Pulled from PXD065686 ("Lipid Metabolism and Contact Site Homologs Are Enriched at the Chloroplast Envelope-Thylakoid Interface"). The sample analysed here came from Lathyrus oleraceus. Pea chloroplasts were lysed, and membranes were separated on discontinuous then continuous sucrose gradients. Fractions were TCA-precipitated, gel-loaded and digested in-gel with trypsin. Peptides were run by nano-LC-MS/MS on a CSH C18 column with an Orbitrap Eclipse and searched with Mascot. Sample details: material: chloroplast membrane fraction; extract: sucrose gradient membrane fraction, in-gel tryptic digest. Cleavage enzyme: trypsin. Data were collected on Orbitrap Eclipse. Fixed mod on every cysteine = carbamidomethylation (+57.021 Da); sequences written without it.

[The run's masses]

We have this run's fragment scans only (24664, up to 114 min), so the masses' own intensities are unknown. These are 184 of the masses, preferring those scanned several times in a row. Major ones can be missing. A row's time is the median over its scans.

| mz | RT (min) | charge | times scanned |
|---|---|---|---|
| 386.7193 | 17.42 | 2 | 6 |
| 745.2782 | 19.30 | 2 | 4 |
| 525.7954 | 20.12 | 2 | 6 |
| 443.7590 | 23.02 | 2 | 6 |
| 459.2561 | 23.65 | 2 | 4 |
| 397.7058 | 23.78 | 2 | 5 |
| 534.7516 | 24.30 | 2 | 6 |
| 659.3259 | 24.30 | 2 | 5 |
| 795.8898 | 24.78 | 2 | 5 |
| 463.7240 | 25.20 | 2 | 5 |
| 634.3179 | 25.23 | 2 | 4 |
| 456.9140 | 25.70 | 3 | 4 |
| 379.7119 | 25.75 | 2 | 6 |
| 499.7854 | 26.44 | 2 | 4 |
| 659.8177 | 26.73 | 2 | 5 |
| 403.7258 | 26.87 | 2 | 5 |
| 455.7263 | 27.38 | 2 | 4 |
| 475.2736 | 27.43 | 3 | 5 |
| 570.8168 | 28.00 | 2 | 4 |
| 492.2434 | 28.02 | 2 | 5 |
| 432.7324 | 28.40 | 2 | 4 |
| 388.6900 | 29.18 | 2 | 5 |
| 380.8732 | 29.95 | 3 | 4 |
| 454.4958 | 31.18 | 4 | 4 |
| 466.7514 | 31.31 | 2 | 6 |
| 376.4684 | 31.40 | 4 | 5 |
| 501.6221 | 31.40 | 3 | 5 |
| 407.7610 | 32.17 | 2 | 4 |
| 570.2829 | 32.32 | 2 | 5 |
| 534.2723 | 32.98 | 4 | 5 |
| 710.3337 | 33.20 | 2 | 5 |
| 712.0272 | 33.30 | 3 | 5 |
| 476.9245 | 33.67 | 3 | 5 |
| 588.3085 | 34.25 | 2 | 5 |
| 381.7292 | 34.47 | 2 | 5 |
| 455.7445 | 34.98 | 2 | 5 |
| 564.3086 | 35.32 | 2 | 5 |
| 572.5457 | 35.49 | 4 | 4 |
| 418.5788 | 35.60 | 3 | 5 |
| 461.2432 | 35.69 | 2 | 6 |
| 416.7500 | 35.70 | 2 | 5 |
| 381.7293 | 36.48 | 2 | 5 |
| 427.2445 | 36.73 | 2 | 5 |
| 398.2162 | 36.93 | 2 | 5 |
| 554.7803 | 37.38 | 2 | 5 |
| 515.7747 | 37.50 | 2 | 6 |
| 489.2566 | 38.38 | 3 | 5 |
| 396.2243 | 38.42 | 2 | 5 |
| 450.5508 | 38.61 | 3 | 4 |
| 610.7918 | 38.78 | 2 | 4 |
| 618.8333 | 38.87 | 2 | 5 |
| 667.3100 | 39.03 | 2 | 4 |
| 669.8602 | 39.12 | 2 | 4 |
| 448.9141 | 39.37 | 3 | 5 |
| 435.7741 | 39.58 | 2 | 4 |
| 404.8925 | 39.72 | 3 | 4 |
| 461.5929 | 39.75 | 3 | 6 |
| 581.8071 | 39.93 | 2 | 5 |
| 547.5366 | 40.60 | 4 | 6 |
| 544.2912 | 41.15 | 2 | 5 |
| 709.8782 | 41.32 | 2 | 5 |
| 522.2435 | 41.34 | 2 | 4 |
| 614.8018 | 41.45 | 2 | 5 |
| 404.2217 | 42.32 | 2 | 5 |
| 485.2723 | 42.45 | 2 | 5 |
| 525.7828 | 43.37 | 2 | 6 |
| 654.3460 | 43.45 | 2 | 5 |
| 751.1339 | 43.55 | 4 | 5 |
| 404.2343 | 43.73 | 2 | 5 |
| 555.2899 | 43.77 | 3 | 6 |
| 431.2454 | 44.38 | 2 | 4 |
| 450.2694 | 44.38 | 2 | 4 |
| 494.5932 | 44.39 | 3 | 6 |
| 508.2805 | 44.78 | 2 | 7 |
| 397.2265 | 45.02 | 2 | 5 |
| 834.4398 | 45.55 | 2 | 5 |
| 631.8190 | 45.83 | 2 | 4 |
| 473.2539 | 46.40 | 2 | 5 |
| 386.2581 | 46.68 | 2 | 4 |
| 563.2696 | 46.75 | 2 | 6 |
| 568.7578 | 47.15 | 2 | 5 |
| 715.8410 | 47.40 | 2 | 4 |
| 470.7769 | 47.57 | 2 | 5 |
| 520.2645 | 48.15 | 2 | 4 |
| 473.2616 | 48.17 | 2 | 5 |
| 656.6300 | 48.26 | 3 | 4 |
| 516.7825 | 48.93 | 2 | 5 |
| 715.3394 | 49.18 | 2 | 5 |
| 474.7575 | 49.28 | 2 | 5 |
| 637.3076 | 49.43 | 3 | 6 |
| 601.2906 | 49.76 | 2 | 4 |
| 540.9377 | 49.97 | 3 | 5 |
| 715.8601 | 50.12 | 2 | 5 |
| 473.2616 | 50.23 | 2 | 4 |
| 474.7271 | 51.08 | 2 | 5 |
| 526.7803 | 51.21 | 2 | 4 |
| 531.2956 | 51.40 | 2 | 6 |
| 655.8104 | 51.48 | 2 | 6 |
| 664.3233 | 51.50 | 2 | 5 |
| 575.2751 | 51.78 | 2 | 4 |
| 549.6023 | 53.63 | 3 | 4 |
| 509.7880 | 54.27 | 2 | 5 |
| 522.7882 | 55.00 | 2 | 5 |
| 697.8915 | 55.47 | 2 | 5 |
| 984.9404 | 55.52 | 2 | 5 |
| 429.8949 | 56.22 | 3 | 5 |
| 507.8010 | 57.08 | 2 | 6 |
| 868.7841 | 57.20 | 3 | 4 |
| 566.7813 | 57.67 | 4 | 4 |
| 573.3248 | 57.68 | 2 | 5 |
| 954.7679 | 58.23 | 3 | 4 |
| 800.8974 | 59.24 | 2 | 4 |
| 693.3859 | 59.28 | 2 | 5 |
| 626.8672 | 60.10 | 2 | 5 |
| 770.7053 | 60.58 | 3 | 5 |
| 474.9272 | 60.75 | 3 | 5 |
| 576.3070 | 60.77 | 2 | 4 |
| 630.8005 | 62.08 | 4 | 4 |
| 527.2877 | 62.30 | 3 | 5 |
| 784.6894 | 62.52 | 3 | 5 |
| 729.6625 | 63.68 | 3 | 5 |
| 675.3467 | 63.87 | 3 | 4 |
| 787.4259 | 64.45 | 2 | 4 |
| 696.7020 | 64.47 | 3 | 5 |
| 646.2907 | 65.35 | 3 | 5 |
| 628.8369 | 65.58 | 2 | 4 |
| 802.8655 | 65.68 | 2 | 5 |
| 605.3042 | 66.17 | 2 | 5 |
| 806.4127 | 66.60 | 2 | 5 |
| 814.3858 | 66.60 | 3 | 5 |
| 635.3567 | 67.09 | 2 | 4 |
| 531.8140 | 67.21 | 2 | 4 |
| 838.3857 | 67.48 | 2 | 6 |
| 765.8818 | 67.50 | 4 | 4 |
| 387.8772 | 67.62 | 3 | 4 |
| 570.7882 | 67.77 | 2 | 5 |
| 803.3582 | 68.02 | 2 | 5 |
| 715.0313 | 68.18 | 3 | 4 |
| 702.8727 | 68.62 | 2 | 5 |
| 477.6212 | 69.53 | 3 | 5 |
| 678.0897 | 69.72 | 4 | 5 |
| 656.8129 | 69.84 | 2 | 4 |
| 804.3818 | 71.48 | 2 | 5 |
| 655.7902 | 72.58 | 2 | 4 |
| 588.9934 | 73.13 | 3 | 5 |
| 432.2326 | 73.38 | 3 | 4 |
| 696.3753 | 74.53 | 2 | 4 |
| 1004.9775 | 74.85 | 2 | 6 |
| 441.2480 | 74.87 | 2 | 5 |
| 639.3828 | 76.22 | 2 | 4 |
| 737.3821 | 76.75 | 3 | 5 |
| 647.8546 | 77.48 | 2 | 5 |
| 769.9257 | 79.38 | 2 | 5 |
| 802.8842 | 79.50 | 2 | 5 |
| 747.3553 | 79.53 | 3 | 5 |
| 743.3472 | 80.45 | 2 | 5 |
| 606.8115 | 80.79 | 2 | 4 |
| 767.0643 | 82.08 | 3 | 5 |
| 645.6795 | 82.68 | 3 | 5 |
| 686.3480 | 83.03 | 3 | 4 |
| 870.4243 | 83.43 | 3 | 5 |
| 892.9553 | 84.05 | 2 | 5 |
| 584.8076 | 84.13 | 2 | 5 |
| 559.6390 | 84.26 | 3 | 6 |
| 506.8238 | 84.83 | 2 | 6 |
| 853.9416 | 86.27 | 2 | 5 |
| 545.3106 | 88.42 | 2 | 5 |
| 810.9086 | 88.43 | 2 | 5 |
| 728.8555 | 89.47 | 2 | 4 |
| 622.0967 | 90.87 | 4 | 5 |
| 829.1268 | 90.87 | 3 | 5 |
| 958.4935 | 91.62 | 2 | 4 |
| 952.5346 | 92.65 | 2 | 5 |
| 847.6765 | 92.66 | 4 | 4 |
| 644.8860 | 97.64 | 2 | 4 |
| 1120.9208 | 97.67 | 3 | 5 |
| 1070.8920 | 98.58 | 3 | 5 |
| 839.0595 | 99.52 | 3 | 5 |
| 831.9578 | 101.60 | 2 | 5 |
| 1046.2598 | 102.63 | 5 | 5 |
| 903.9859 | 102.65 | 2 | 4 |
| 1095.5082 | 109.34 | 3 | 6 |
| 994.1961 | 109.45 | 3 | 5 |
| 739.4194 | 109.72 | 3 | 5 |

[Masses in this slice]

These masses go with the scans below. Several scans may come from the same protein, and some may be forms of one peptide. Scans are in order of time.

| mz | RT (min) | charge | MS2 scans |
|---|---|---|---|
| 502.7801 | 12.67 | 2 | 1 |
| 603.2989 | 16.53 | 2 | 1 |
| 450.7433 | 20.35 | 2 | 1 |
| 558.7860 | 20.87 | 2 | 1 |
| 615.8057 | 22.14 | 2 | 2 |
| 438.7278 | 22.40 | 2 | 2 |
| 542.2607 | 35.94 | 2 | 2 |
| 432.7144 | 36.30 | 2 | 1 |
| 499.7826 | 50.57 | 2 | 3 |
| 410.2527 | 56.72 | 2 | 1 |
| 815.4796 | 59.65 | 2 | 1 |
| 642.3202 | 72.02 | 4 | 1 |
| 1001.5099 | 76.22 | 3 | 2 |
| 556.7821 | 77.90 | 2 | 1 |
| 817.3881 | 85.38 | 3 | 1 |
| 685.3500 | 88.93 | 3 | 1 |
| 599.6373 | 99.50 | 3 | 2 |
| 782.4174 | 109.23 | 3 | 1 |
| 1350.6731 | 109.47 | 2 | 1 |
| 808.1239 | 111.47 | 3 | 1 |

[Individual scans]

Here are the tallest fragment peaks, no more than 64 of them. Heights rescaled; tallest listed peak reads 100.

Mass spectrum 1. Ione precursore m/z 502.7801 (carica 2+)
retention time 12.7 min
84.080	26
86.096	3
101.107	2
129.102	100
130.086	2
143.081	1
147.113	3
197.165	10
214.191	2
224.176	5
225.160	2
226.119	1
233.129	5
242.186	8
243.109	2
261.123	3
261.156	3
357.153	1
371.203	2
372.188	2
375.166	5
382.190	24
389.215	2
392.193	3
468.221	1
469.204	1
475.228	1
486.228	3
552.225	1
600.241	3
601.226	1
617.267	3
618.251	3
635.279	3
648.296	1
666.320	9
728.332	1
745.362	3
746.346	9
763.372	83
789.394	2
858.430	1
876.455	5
Possible sequences:
  KIPYNQNK 99%
Peak labels: immonium K-NH3 (84.080); immonium L/I (86.096); a1 (101.107); y1-H2O (129.102); y1-NH3 (130.086); y1 (147.113); a2 (214.191); b2-H2O (224.176); b2-NH3 (225.160); internal PY-CO (233.129); b2 (242.186); internal NQ (243.109); internal PY (261.123); y2 (261.156); internal NQN (357.153); y3-H2O (371.203); y3-NH3 (372.188); internal PYN (375.166); y6++ (382.190); y3 (389.215); y4-NH3 (486.228); internal PYNQN (617.267); y5 (666.320); y6-NH3 (746.346); y6 (763.372); y7 (876.455)

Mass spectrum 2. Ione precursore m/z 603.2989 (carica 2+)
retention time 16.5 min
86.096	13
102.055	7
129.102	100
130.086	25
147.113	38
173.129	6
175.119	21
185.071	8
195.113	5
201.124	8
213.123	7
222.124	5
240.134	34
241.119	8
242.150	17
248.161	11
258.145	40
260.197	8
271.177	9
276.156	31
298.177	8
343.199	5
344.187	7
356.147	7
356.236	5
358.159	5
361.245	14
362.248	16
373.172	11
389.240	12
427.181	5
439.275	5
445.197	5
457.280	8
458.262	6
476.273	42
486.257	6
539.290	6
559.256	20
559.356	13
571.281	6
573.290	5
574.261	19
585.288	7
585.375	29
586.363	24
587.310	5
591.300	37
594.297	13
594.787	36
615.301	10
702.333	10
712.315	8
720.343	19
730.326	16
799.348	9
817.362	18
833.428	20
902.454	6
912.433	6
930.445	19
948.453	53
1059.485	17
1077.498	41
Possible sequences:
  KEDLEN(deam)SIEK 99%
Peak labels: immonium L/I (86.096); immonium E (102.055); y1-H2O (129.102); y1-NH3 (130.086); y1 (147.113); internal SI-CO (173.129); internal SI (201.124); b2-H2O (240.134); b2-NH3 (241.119); b2 (258.145); y2 (276.156); b3-NH3 (356.147); b3 (373.172); y3 (389.240); internal LEN(deam)S (445.197); y4-H2O (458.262); y4 (476.273); b4 (486.257); y5-H2O (573.290); y5 (591.300); precursor-H2O++ (594.297); precursor-NH3++ (594.787); b5 (615.301); y6-H2O (702.333); b6-H2O (712.315); y6 (720.343); b6 (730.326); b7-H2O (799.348); b7 (817.362); y7 (833.428); a8 (902.454); b8-H2O (912.433); b8 (930.445); y8 (948.453); b9 (1059.485); y9 (1077.498)

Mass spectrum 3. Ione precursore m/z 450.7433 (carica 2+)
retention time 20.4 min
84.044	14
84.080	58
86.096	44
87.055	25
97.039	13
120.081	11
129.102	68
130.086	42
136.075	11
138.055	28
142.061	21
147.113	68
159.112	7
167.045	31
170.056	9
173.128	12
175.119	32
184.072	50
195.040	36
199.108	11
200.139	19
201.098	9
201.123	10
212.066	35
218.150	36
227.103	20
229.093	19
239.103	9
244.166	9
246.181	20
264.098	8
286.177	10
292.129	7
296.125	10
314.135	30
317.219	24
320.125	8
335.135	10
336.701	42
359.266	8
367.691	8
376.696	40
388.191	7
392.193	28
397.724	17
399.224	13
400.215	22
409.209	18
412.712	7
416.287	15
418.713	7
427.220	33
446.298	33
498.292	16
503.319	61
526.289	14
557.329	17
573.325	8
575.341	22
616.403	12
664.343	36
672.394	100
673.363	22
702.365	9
Possible sequences:
  NNPESLVK 99%
Peak labels: immonium E-H2O (84.044); immonium K-NH3 (84.080); immonium L/I (86.096); a1 (87.055); y1-H2O (129.102); y1-NH3 (130.086); y1 (147.113); a2 (201.098); b2-NH3 (212.066); b2 (229.093); y2 (246.181); internal PES-H2O (296.125); internal PES (314.135); y6++ (336.701); y3 (359.266); internal PESL (427.220); y4 (446.298); internal PESLV (526.289); y5-H2O (557.329); y5 (575.341); y6 (672.394)

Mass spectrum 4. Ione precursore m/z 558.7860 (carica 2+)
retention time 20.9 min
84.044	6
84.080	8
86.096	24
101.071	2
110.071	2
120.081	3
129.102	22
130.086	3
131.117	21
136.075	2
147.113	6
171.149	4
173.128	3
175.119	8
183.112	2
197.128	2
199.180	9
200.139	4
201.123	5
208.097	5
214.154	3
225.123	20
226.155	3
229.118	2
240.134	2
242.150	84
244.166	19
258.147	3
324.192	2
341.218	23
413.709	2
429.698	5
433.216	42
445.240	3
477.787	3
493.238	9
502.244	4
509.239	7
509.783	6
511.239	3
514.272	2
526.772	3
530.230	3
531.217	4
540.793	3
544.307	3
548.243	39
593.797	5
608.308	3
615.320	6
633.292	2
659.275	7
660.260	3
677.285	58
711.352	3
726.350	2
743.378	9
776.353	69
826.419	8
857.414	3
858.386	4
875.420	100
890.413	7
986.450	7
Possible sequences:
  LQVVEN(deam)GNSR 99%
Peak labels: immonium E-H2O (84.044); immonium L/I (86.096); immonium Q (101.071); y1 (175.119); internal VE-CO (201.123); a2 (214.154); b2-NH3 (225.123); internal VE (229.118); b2 (242.150); b3-NH3 (324.192); b3 (341.218); y8-NH3++ (429.698); y4 (433.216); y9-H2O++ (493.238); y9++ (502.244); y5-H2O (530.230); y5-NH3 (531.217); y5 (548.243); y6-H2O (659.275); y6-NH3 (660.260); y6 (677.285); y7 (776.353); y8-H2O (857.414); y8 (875.420); y9-NH3 (986.450)

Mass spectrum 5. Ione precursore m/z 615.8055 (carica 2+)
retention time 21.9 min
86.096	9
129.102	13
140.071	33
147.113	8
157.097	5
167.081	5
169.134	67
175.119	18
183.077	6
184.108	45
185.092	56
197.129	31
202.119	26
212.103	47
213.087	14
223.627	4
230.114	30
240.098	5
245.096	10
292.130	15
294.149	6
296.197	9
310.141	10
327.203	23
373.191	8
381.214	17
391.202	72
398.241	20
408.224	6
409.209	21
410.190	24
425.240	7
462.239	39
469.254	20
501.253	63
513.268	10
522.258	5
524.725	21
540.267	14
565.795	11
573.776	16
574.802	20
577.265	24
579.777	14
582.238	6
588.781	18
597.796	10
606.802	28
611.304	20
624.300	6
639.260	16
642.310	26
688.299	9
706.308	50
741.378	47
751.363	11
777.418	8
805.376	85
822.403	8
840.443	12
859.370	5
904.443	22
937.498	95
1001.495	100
Possible sequences:
  QTPVVEDAPM(ox)K 99%
Peak labels: y1-H2O (129.102); y1 (147.113); internal PV-CO (169.134); internal PV (197.129); a2 (202.119); b2-H2O (212.103); b2-NH3 (213.087); b2 (230.114); internal PM(ox) (245.096); y2 (294.149); internal PVV (296.197); b3-NH3 (310.141); y3-CH4SO (327.203); y3-H2O (373.191); y3 (391.202); y4-CH4SO (398.241); b4-H2O (408.224); b4-NH3 (409.209); internal PVVE (425.240); y4 (462.239); y9-CH4SO++ (469.254); y9++ (501.253); y5-CH4SO (513.268); internal PVVED (540.267); y5 (577.265); precursor-H2O++ (606.802); internal PVVEDA (611.304); y6-CH4SO (642.310); y6-H2O (688.299); y6 (706.308); y7-CH4SO (741.378); b7-H2O (751.363); y7 (805.376); b8-H2O (822.403); y8-CH4SO (840.443); y8 (904.443); y9-CH4SO (937.498); y9 (1001.495)

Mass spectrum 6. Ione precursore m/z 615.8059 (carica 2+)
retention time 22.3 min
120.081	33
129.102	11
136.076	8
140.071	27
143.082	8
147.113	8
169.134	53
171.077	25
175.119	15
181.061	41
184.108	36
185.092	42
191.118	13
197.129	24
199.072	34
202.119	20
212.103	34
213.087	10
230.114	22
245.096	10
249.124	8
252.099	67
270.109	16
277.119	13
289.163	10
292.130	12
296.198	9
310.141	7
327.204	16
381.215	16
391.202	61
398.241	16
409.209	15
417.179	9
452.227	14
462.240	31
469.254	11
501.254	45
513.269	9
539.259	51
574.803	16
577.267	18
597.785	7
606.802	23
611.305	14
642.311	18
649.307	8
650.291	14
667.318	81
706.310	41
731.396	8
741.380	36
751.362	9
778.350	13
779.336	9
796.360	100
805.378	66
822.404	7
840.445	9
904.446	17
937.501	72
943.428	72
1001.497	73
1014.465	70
Same precursor as scan 5 and at about the same time. The peaks in common include scan 5's y3, y4, y5, y6, y7, y8, y9 and y9++.
Possible sequences:
  QTPVVEDAPM(ox)K 99%
Peak labels: y1-H2O (129.102); y1 (147.113); a2 (202.119); b2-H2O (212.103); b2-NH3 (213.087); b2 (230.114); y2-NH3 (277.119); internal PVV (296.198); b3-NH3 (310.141); y3-CH4SO (327.204); y3 (391.202); y4-CH4SO (398.241); b4-NH3 (409.209); y4 (462.240); y9-CH4SO++ (469.254); y9++ (501.254); y5-CH4SO (513.269); y5 (577.267); precursor-H2O++ (606.802); internal PVVEDA (611.305); y6-CH4SO (642.311); y6 (706.310); y7-CH4SO (741.380); b7-H2O (751.362); y7 (805.378); b8-H2O (822.404); y8-CH4SO (840.445); y8 (904.446); y9-CH4SO (937.501); y9 (1001.497)

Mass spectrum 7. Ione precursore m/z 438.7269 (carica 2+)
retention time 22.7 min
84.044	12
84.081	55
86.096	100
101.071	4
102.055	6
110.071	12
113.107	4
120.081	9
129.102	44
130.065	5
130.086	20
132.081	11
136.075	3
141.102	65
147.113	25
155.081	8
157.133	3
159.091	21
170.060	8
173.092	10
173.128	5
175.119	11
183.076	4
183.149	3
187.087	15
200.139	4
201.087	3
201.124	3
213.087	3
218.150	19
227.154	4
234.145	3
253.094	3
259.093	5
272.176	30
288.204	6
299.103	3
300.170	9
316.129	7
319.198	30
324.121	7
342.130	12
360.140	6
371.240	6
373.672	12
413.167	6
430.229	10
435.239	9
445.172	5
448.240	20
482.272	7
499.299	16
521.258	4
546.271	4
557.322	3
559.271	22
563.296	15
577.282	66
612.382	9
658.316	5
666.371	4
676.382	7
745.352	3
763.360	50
Possible sequences:
  LWEETAK 99%
Peak labels: immonium E-H2O (84.044); immonium K-NH3 (84.081); immonium L/I (86.096); immonium E (102.055); y1-H2O (129.102); y1-NH3 (130.086); y1 (147.113); internal TA-H2O (155.081); immonium W (159.091); internal TA (173.092); y2-H2O (200.139); y2-NH3 (201.124); y2 (218.150); internal EE (259.093); a2 (272.176); b2 (300.170); internal WE (316.129); y3 (319.198); internal EET-H2O (342.130); internal EET (360.140); y6-NH3++ (373.672); y4-H2O (430.229); internal WEE (445.172); y4 (448.240); y5-H2O (559.271); y5 (577.282); y6-H2O (745.352); y6 (763.360)

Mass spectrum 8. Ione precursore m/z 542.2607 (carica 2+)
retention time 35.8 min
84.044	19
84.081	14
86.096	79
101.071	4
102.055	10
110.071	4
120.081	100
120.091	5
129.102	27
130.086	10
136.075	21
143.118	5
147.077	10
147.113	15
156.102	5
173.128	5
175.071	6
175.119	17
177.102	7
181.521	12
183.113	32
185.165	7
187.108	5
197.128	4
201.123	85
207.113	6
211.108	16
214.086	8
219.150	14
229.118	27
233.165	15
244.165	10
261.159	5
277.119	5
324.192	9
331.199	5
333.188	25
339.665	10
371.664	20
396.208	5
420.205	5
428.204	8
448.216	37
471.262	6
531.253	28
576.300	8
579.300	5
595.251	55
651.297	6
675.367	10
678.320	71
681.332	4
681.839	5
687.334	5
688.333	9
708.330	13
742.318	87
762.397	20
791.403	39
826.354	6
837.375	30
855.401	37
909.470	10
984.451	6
Possible sequences:
  EVIFM(ox)DSAR 99%
Peak labels: immonium E-H2O (84.044); immonium L/I (86.096); a1 (102.055); immonium F (120.081); y1 (175.119); a2 (201.123); b2-H2O (211.108); b2 (229.118); internal IF-CO (233.165); internal IF (261.159); b3-H2O (324.192); y3 (333.188); y6-CH4SO++ (339.665); y6++ (371.664); y7-CH4SO++ (396.208); y7++ (428.204); y4 (448.216); b4-H2O (471.262); y5-CH4SO (531.253); y5 (595.251); y6-CH4SO (678.320); b6-CH4SO (687.334); y6 (742.318); y7-CH4SO (791.403); y7 (855.401)

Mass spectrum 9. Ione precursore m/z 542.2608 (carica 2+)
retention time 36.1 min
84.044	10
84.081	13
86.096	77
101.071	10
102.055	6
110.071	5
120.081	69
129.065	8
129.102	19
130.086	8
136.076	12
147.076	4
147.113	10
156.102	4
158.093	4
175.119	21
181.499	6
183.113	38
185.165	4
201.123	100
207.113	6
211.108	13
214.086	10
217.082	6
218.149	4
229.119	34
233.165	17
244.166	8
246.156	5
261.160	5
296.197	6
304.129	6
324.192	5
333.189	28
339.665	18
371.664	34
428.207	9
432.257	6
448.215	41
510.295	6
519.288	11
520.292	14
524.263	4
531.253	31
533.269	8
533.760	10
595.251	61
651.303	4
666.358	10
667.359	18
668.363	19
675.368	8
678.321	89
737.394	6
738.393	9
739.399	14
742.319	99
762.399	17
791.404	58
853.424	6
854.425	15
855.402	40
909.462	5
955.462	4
Same precursor as scan 8 and at about the same time. The peaks in common include that scan's y1, y3, y4, y5, y6, y6++, y7 and y7++.
Possible sequences:
  EVIFM(ox)DSAR 99%
Peak labels: immonium E-H2O (84.044); immonium L/I (86.096); a1 (102.055); immonium F (120.081); y1-NH3 (158.093); y1 (175.119); a2 (201.123); b2-H2O (211.108); b2 (229.119); internal IF-CO (233.165); y2 (246.156); internal IF (261.160); b3-H2O (324.192); y3 (333.189); y6-CH4SO++ (339.665); y6++ (371.664); y7++ (428.207); y4 (448.215); y5-CH4SO (531.253); y5 (595.251); y6-CH4SO (678.321); y6 (742.319); y7-CH4SO (791.404); y7 (855.402)
Probable co-eluting peptide: GATDAFSGVTR (2+, m/z 541.27): b2 (129.065); y4 (432.257); y5 (519.288); y6 (666.358); y7 (737.394)

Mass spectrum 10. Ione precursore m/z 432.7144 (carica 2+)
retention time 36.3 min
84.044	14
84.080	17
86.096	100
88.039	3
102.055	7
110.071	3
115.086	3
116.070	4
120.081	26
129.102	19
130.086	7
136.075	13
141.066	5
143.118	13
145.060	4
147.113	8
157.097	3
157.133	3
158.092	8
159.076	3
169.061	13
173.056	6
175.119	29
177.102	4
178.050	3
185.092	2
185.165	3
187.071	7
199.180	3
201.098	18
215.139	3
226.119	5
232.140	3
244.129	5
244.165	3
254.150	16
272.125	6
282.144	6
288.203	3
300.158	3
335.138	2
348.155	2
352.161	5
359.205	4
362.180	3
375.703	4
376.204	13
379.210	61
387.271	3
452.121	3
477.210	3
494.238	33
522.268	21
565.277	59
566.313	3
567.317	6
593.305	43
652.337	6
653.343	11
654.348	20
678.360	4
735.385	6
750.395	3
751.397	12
Possible sequences:
  EGIADGFR 99%
Peak labels: immonium E-H2O (84.044); immonium L/I (86.096); immonium D (88.039); a1 (102.055); immonium F (120.081); internal DG-CO (145.060); y1-NH3 (158.092); a2 (159.076); b2-H2O (169.061); internal DG (173.056); y1 (175.119); b2 (187.071); b3-H2O (282.144); b3 (300.158); y3-NH3 (362.180); y3 (379.210); y4-NH3 (477.210); y4 (494.238); y5 (565.277); y6 (678.360); y7 (735.385)

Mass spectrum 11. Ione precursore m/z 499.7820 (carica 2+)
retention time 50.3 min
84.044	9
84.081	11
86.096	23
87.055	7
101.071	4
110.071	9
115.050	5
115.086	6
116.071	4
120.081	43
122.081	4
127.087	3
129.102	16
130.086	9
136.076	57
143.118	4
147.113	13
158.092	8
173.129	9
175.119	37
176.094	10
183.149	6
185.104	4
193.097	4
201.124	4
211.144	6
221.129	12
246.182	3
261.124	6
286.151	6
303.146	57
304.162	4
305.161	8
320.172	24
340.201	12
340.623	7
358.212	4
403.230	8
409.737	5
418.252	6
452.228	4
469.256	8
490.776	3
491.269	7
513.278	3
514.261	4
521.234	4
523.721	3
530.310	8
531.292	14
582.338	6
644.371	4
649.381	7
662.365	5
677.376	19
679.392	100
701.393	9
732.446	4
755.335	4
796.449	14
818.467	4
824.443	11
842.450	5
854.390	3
Possible sequences:
  YRPLFFR 99%
Peak labels: immonium L/I (86.096); immonium F (120.081); immonium Y (136.076); y1-NH3 (158.092); y1 (175.119); internal PL-CO (183.149); internal PL (211.144); b2-NH3 (303.146); y2-NH3 (305.161); b2 (320.172); y5++ (340.201); internal PLF (358.212); y6-NH3++ (409.737); y6++ (418.252); y3-NH3 (452.228); y3 (469.256); precursor-H2O++ (490.776); precursor-NH3++ (491.269); b4-NH3 (513.278); b4 (530.310); y4 (582.338); a5 (649.381); y5-NH3 (662.365); b5 (677.376); y5 (679.392); a6 (796.449); y6-NH3 (818.467); b6 (824.443)

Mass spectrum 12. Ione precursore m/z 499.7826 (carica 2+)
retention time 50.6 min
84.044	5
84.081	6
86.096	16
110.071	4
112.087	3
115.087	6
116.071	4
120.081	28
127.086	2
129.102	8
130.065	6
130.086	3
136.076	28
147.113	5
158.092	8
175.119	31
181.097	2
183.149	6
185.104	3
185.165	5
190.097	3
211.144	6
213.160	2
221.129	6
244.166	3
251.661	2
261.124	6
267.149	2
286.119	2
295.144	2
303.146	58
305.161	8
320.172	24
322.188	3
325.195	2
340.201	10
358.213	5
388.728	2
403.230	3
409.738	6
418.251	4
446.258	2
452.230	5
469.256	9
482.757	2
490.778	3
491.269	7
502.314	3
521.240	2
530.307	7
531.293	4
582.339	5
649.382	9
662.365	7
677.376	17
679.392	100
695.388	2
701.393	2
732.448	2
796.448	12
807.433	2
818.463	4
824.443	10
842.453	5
The same precursor as scan 11 and at about the same time. Recurring here: that scan's b5, b6, y1, y3, y4, y5, y5++ and y6++.
Possible sequences:
  YRPLFFR 99%
Peak labels: immonium L/I (86.096); immonium R-NH3 (112.087); immonium F (120.081); immonium Y (136.076); y1-NH3 (158.092); y1 (175.119); internal PL-CO (183.149); internal PL (211.144); internal FF-CO (267.149); internal FF (295.144); b2-NH3 (303.146); y2-NH3 (305.161); b2 (320.172); y2 (322.188); y5++ (340.201); internal PLF (358.213); y6-NH3++ (409.738); y6++ (418.251); y3-NH3 (452.230); y3 (469.256); precursor-H2O++ (490.778); precursor-NH3++ (491.269); a4 (502.314); b4 (530.307); y4 (582.339); a5 (649.382); y5-NH3 (662.365); b5 (677.376); y5 (679.392); a6 (796.448); y6-NH3 (818.463); b6 (824.443)

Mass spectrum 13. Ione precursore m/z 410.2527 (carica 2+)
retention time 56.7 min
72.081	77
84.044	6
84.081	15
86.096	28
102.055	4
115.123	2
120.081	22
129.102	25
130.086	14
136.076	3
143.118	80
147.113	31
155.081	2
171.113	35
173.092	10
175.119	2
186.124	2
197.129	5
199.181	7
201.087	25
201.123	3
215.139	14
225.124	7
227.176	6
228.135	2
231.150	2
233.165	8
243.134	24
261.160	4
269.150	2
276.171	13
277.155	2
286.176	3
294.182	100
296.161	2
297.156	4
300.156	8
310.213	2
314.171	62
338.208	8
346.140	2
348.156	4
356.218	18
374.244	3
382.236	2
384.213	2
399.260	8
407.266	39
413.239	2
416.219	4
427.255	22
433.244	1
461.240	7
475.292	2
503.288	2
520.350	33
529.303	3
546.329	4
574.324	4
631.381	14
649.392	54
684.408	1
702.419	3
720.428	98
Possible sequences:
  VAELLFK 99%
Peak labels: immonium V (72.081); immonium E-H2O (84.044); immonium K-NH3 (84.081); immonium L/I (86.096); immonium E (102.055); immonium F (120.081); y1-H2O (129.102); y1-NH3 (130.086); a2 (143.118); y1 (147.113); b2 (171.113); internal AE-CO (173.092); internal LL-CO (199.181); internal AE (201.087); internal EL-CO (215.139); internal EL-H2O (225.124); internal LL (227.176); internal LF-CO (233.165); internal EL (243.134); internal LF (261.160); y2-H2O (276.171); y2-NH3 (277.155); y2 (294.182); internal AEL-H2O (296.161); b3 (300.156); internal AEL (314.171); internal ELL-H2O (338.208); internal ELL (356.218); internal LLF (374.244); y3 (407.266); b4 (413.239); internal AELL (427.255); internal ELLF (503.288); y4 (520.350); y5-H2O (631.381); y5 (649.392); y6-H2O (702.419); y6 (720.428)

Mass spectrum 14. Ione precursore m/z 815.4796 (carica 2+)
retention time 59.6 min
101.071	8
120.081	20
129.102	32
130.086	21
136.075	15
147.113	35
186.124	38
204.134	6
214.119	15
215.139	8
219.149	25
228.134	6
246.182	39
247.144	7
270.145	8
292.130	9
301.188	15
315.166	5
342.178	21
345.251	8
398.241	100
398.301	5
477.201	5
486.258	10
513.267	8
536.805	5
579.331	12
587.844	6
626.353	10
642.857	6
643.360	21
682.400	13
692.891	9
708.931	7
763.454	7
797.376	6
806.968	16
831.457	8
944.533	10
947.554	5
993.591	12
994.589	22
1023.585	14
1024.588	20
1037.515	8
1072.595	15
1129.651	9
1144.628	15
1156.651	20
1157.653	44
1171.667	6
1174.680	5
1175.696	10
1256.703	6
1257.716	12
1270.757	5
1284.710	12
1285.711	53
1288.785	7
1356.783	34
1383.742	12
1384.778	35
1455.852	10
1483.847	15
Possible sequences: no peptide assigned

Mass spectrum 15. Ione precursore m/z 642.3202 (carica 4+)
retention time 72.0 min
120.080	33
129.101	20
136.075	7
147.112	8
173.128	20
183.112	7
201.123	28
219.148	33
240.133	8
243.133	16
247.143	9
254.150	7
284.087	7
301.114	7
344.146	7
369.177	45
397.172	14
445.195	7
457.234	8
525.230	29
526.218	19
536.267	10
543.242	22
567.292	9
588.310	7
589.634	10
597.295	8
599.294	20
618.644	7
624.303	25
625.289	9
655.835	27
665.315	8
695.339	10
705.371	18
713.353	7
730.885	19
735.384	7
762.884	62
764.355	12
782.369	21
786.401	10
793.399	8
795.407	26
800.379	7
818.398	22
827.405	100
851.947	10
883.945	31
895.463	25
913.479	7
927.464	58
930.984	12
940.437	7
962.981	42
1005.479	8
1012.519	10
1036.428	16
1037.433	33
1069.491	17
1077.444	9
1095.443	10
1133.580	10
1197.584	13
Possible sequences:
  QGDIEVASLEDVIKEM(ox)KENSTSK 99%
Peak labels: y1-H2O (129.101); y1 (147.112); internal SL-CO (173.128); internal SL-H2O (183.112); internal SL (201.123); internal IE (243.133); b3-NH3 (284.087); b3 (301.114); internal EDV (344.146); b4-NH3 (397.172); internal SLED (445.195); b5-H2O (525.230); b5-NH3 (526.218); y5 (536.267); b5 (543.242); y20++++ (567.292); y15+++ (589.634); y10++ (599.294); y16+++ (618.644); b6-H2O (624.303); b6-NH3 (625.289); y11++ (655.835); y6 (665.315); b7-H2O (695.339); y12++ (705.371); b7 (713.353); y13-CH4SO++ (730.885); y13++ (762.884); b8-H2O (782.369); y7 (793.399); y14-CH4SO++ (795.407); b8 (800.379); y14-H2O++ (818.398); y14++ (827.405); y15-CH4SO++ (851.947); y15++ (883.945); b9-H2O (895.463); y16++ (927.464); y17-CH4SO++ (930.984); y8 (940.437); y17++ (962.981); y18++ (1012.519); y9 (1069.491); y20++ (1133.580); y10 (1197.584)

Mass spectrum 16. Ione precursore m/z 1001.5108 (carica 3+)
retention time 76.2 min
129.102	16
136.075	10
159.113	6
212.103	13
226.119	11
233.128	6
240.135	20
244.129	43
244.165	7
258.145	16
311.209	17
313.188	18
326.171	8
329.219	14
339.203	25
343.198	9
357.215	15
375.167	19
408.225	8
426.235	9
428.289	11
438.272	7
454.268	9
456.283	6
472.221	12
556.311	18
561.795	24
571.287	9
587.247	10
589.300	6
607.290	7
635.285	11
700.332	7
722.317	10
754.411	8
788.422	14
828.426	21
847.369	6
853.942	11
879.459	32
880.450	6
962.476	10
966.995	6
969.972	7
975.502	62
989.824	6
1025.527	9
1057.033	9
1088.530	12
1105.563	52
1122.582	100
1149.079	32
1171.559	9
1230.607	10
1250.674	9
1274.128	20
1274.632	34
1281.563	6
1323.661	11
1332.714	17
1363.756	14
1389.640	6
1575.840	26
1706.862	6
Possible sequences:
  LGSVVSYSPYPNYPDLKPPSSPTPSKPQ 99%
Peak labels: immonium Y (136.075); internal PN (212.103); y2-H2O (226.119); b3-H2O (240.135); y2 (244.129); b3 (258.145); internal PSK (313.188); internal PDL (326.171); a4 (329.219); b4-H2O (339.203); internal GSVV (343.198); b4 (357.215); internal YPN (375.167); a5 (428.289); b5-H2O (438.272); internal PDLK (454.268); b5 (456.283); internal PYPN (472.221); y5 (556.311); y11++ (561.795); internal PNYPD (587.247); internal PYPNY (635.285); internal PNYPDL (700.332); y7 (754.411); y15++ (788.422); y18-NH3++ (966.995); y18++ (975.502); y10 (1025.527); y19++ (1057.033); y20++ (1105.563); y11 (1122.582); y21++ (1149.079); y22++ (1230.607); y12 (1250.674); y23++ (1274.128); y23++ iso1 (1274.632); y24++ (1323.661); y13 (1363.756); y15 (1575.840)

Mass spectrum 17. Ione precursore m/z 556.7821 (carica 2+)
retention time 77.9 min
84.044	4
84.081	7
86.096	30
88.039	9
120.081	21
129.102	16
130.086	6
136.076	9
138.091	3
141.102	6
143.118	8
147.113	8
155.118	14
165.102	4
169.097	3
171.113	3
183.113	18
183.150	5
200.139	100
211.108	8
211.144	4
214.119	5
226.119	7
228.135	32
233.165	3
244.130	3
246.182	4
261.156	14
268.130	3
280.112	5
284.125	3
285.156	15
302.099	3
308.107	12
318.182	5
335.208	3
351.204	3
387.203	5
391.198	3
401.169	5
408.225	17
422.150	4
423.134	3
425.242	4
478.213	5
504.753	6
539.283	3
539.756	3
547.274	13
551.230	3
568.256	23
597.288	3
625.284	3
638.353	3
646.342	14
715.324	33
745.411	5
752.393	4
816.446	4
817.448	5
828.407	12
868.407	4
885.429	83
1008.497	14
Possible sequences:
  NLGLFCFNK 99%
Peak labels: immonium K-NH3 (84.081); immonium L/I (86.096); immonium F (120.081); y1-H2O (129.102); y1-NH3 (130.086); internal LG-CO (143.118); y1 (147.113); internal LG (171.113); a2 (200.139); b2-NH3 (211.108); b2 (228.135); y2-NH3 (244.130); y2 (261.156); b3-NH3 (268.130); internal FC-CO (280.112); b3 (285.156); internal FC (308.107); internal GLF (318.182); y3-NH3 (391.198); y3 (408.225); internal CFN (422.150); internal GLFC (478.213); y4-NH3 (551.230); y4 (568.256); y5 (715.324); y6 (828.407); y7-NH3 (868.407); y7 (885.429)

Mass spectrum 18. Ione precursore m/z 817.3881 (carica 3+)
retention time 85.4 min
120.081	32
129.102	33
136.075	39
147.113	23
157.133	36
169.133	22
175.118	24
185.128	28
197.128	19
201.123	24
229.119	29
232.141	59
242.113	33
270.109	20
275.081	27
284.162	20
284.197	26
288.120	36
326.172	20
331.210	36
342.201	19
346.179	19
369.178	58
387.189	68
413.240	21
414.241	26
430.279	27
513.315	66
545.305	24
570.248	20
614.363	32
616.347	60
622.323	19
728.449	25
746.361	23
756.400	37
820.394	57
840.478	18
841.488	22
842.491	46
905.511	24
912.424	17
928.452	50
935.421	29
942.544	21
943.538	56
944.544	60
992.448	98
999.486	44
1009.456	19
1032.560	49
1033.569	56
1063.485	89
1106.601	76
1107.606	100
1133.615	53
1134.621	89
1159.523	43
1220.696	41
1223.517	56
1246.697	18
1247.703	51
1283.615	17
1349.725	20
Possible sequences:
  TSPVSIAAICNLCAGDGM(ox)ADVVGR 99%
Peak labels: y1 (175.118); y2 (232.141); internal SPV (284.162); y3 (331.210); y4 (430.279); y5 (545.305); y6 (616.347); y7-NH3 (746.361); y8-CH4SO (756.400); y8 (820.394); b9 (840.478); y10-CH4SO (928.452); y9 (935.421); y10 (992.448); y11-CH4SO (999.486); y11 (1063.485); y12-CH4SO (1159.523); y12 (1223.517)
Probable co-eluting peptide: ALVELYTNLTPIQR (2+, m/z 815.96): b2 (185.128); b3 (284.197); b4 (413.240); y4 (513.315); y5 (614.363); y7 (841.488); y8 (942.544)

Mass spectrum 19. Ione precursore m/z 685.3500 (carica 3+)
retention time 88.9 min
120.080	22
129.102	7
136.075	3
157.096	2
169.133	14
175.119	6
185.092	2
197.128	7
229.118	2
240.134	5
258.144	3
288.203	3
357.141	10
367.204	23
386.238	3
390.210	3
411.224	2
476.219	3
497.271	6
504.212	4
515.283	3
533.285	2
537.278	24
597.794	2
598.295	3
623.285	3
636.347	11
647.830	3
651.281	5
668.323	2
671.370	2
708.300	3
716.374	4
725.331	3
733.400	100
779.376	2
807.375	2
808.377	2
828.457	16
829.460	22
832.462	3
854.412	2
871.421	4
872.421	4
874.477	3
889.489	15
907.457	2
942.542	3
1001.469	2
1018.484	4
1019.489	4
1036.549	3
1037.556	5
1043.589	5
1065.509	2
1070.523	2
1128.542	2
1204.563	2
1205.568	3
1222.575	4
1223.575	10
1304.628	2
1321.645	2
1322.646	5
Possible sequences:
  EKSGIPSGDFFGVPVFQSR 99%
Peak labels: immonium F (120.080); internal GV-CO (129.102); internal GV (157.096); internal VP-CO (169.133); y1 (175.119); internal PS (185.092); internal VP (197.128); b2-H2O (240.134); b2 (258.144); internal PSGD (357.141); y6++ (367.204); internal KSGI (386.238); y3 (390.210); b5-H2O (497.271); internal PSGDF (504.212); b5 (515.283); y4 (537.278); y5 (636.347); internal PSGDFF (651.281); y6-NH3 (716.374); y6 (733.400); y7 (832.462); b9 (871.421); b9 iso1 (872.421); y8 (889.489); b10 (1018.484); b10 iso1 (1019.489); y9 (1036.549); b12-H2O (1204.563); b12 (1222.575); b13-NH3 (1304.628); b13 (1321.645)

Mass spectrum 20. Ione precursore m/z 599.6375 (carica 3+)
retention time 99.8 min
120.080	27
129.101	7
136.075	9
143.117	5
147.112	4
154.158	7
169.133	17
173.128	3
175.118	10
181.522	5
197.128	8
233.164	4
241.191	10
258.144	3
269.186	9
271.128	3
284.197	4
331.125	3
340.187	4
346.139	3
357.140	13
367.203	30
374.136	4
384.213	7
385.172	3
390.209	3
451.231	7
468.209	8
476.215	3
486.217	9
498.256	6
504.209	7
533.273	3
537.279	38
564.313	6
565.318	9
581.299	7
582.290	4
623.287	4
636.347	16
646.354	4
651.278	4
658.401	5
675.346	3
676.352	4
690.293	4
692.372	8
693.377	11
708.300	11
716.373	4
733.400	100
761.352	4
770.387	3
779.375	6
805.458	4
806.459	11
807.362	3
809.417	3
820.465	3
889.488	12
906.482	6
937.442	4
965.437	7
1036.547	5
Against scan 19, this peptide measures about 257.14 Da lighter. The peaks in common include scan 19's y1, y3, y4, y5, y6, y6++, y8 and y9. Shifted by that mass: that scan's b5 to 258.144 (b3 here), b10 to 761.352 (b8 here), b12 to 965.437 (b10 here).
Possible sequences:
  SGIPSGDFFGVPVFQSR 99%
Peak labels: immonium F (120.080); internal VP-CO (169.133); y1 (175.118); internal VP (197.128); b3 (258.144); internal PSGD (357.140); y6++ (367.203); y3 (390.209); internal FFGV (451.231); internal PSGDF (504.209); y4 (537.279); y5 (636.347); internal PSGDFF (651.278); y6-NH3 (716.373); y6 (733.400); b8 (761.352); y14++ (770.387); y8 (889.488); a10 (937.442); b10 (965.437); y9 (1036.547)

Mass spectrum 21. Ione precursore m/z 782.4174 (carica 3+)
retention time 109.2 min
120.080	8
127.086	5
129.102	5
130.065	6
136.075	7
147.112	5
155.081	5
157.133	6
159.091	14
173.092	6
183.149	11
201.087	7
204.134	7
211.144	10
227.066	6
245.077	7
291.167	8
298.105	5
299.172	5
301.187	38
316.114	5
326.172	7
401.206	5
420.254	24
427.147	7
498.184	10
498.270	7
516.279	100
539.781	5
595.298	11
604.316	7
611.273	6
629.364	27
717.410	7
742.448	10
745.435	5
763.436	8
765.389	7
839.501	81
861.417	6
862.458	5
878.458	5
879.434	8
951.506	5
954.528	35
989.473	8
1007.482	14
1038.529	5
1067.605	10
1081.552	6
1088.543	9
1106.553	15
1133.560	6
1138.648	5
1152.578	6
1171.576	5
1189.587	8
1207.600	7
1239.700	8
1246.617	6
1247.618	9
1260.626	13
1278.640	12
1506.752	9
Possible sequences:
  EDAEALLHQVTAIDPLLPQGSK 99%
Peak labels: y1-H2O (129.102); y1 (147.112); internal TA-H2O (155.081); internal TA (173.092); internal PL-CO (183.149); internal AE (201.087); internal PL (211.144); b2-H2O (227.066); b2 (245.077); y3 (291.167); b3-H2O (298.105); b3 (316.114); internal IDP (326.172); internal TAID (401.206); y8++ (420.254); b4-H2O (427.147); b5-H2O (498.184); y5-H2O (498.270); y5 (516.279); b11-H2O++ (595.298); b6-H2O (611.273); y6 (629.364); y7 (742.448); y8 (839.501); b8-H2O (861.417); y9 (954.528); b9-H2O (989.473); b9 (1007.482); y10 (1067.605); b10-H2O (1088.543); b10 (1106.553); y11 (1138.648); b11-H2O (1189.587); b11 (1207.600); y12 (1239.700); b12-H2O (1260.626); b12 (1278.640); b14 (1506.752)

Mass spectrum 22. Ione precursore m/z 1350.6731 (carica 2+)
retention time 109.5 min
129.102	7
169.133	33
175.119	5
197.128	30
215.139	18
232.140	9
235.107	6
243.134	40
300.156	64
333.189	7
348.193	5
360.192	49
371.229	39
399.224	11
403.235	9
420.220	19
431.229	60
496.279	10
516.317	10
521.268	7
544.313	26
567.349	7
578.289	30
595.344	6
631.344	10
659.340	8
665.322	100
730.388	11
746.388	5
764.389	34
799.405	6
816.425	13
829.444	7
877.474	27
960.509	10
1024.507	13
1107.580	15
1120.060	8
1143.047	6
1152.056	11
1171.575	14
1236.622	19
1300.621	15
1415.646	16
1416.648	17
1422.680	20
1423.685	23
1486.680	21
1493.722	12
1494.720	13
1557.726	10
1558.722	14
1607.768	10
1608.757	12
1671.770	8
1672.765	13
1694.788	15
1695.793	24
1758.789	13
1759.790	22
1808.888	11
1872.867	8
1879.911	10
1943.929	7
Possible sequences:
  LEGVPVYALSNAADEFM(ox)LVSGTSTGR 90%
Peak labels: internal VP-CO (169.133); y1 (175.119); internal VP (197.128); a2 (215.139); y2 (232.140); internal YA (235.107); b2 (243.134); b3 (300.156); y3 (333.189); internal YAL (348.193); internal PVY (360.192); a4 (371.229); b4 (399.224); y4 (420.220); internal PVYA (431.229); b5 (496.279); y5 (521.268); internal PVYAL (544.313); a6 (567.349); y6 (578.289); b6 (595.344); internal PVYALS (631.344); y7 (665.322); y8 (764.389); b8 (829.444); y9 (877.474); y10-CH4SO (960.509); y10 (1024.507); y11-CH4SO (1107.580); y22-NH3++ (1143.047); y11 (1171.575); y12-CH4SO (1236.622); y12 (1300.621); y13 (1415.646); y13 iso1 (1416.648); y14-CH4SO (1422.680); y14-CH4SO iso1 (1423.685); y14 (1486.680); y15-CH4SO (1493.722); y15-CH4SO iso1 (1494.720); y15 (1557.726); y15 iso1 (1558.722); y16-CH4SO (1607.768); y16 (1671.770); y16 iso1 (1672.765); y17-CH4SO (1694.788); y17-CH4SO iso1 (1695.793); y17 (1758.789); y17 iso1 (1759.790)

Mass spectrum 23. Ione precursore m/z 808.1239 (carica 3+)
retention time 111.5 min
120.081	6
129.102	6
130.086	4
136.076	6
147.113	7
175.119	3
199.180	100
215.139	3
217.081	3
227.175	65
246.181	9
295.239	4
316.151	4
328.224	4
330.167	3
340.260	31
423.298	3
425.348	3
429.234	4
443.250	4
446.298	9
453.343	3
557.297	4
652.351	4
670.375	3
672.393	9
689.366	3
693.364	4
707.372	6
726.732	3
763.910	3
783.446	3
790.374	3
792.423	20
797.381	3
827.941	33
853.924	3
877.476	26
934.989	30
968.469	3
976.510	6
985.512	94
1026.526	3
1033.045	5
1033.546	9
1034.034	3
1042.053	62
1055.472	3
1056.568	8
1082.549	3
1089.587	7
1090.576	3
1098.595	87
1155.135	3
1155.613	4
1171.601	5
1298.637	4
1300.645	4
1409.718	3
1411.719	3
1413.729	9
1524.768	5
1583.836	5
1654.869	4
Compared with scan 3, this peptide measures about 1521.88 Da heavier. The peaks in common include scan 3's y1, y2, y4 and y6.
Possible sequences:
  LILLTDVAGILEDRNNPESLVK 99%
Peak labels: y1-H2O (129.102); y1-NH3 (130.086); y1 (147.113); a2 (199.180); y4-NH3++ (215.139); internal TD (217.081); b2 (227.175); y2 (246.181); internal TDV (316.151); internal LLT (328.224); internal LTD (330.167); b3 (340.260); a4 (425.348); internal LTDV (429.234); internal LLTD (443.250); y4 (446.298); b4 (453.343); y6 (672.393); y12++ (707.372); y13++ (763.910); y14++ (792.423); y15++ (827.941); y16++ (877.476); y17++ (934.989); y18-H2O++ (976.510); y18++ (985.512); y19-H2O++ (1033.045); y19-NH3++ (1033.546); y19++ (1042.053); y20-H2O++ (1089.587); y20++ (1098.595); y21++ (1155.135); y10 (1171.601); y11 (1300.645); y12 (1413.729); y14 (1583.836); y15 (1654.869)

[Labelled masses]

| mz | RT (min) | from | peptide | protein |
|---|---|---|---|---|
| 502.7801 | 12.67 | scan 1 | KIPYNQNK | Uncharacterized protein (A0A9D4WXW1) |
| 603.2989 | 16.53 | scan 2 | KEDLEN(deam)SIEK | Protein TIC 22-like, chloroplastic (A0A9D4VM10) |
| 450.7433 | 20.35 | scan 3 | NNPESLVK | acetylglutamate kinase (A0A9D5AD54) |
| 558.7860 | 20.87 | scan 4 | LQVVEN(deam)GNSR | Uncharacterized protein ycf33 (A0A9D4X645) |
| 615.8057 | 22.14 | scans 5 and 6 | QTPVVEDAPM(ox)K | Uncharacterized protein ycf33 (A0A9D4X645) |
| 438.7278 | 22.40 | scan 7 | LWEETAK | Uncharacterized protein (A0A9D4WXW1) |
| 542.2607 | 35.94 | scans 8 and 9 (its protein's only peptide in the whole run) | EVIFM(ox)DSAR | Protein clt1 (A0A9D4X082) (rests on one peptide) |
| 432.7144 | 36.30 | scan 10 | EGIADGFR | 14 kDa zinc-binding protein (A0A9D4VNC6) |
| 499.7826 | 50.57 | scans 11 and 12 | YRPLFFR | Protein TIC 22-like, chloroplastic (A0A9D4VM10) |
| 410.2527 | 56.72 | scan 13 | VAELLFK | Rhodanese-like domain-containing protein 4A, chloroplastic (A0A9D4Y122) |
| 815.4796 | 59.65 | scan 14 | unknown | - |
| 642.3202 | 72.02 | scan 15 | QGDIEVASLEDVIKEM(ox)KENSTSK | Protein TIC 22-like, chloroplastic (A0A9D4VM10) |
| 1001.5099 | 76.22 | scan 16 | LGSVVSYSPYPNYPDLKPPSSPTPSKPQ | Rhodanese-like domain-containing protein 4A, chloroplastic (A0A9D4Y122) |
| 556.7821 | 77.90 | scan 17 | NLGLFCFNK | Protein TIC 22-like, chloroplastic (A0A9D4VM10) |
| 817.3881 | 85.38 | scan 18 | TSPVSIAAICNLCAGDGM(ox)ADVVGR | Uncharacterized protein (A0A9D4WXW1) |
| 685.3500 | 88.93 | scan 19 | EKSGIPSGDFFGVPVFQSR | Protein TIC 22-like, chloroplastic (A0A9D4VM10) |
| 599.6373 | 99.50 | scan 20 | SGIPSGDFFGVPVFQSR | Protein TIC 22-like, chloroplastic (A0A9D4VM10) |
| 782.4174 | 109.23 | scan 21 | EDAEALLHQVTAIDPLLPQGSK | Protein TIC 22-like, chloroplastic (A0A9D4VM10) |
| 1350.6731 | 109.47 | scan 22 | LEGVPVYALSNAADEFM(ox)LVSGTSTGR | Protein TIC 22-like, chloroplastic (A0A9D4VM10) |
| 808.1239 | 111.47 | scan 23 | LILLTDVAGILEDRNNPESLVK | acetylglutamate kinase (A0A9D5AD54) |

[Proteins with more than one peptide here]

- Scans 1, 7 and 18: 3 peptides of Uncharacterized protein (KIW84_054443, A0A9D4WXW1). These scans cover residues 95-101, 197-220 and 226-233 of its 309 residues.
- Scans 2, 11, 12, 15, 17, 19, 20, 21 and 22: 8 peptides of Protein TIC 22-like, chloroplastic (KIW84_071927, A0A9D4VM10). These scans cover residues 78-134, 170-188, 199-215 and 229-251 of its 273 residues.
- Scans 3 and 23: 2 peptides of acetylglutamate kinase (KIW84_050929, A0A9D5AD54). These scans cover residues 255-276 of its 341 residues.
- Scans 4, 5 and 6: 2 peptides of Uncharacterized protein ycf33 (KIW84_040090, A0A9D4X645). These scans cover residues 51-71 of its 176 residues.
- Scans 13 and 16: 2 peptides of Rhodanese-like domain-containing protein 4A, chloroplastic (KIW84_033341, A0A9D4Y122). These scans cover residues 216-222 and 315-342 of its 342 residues.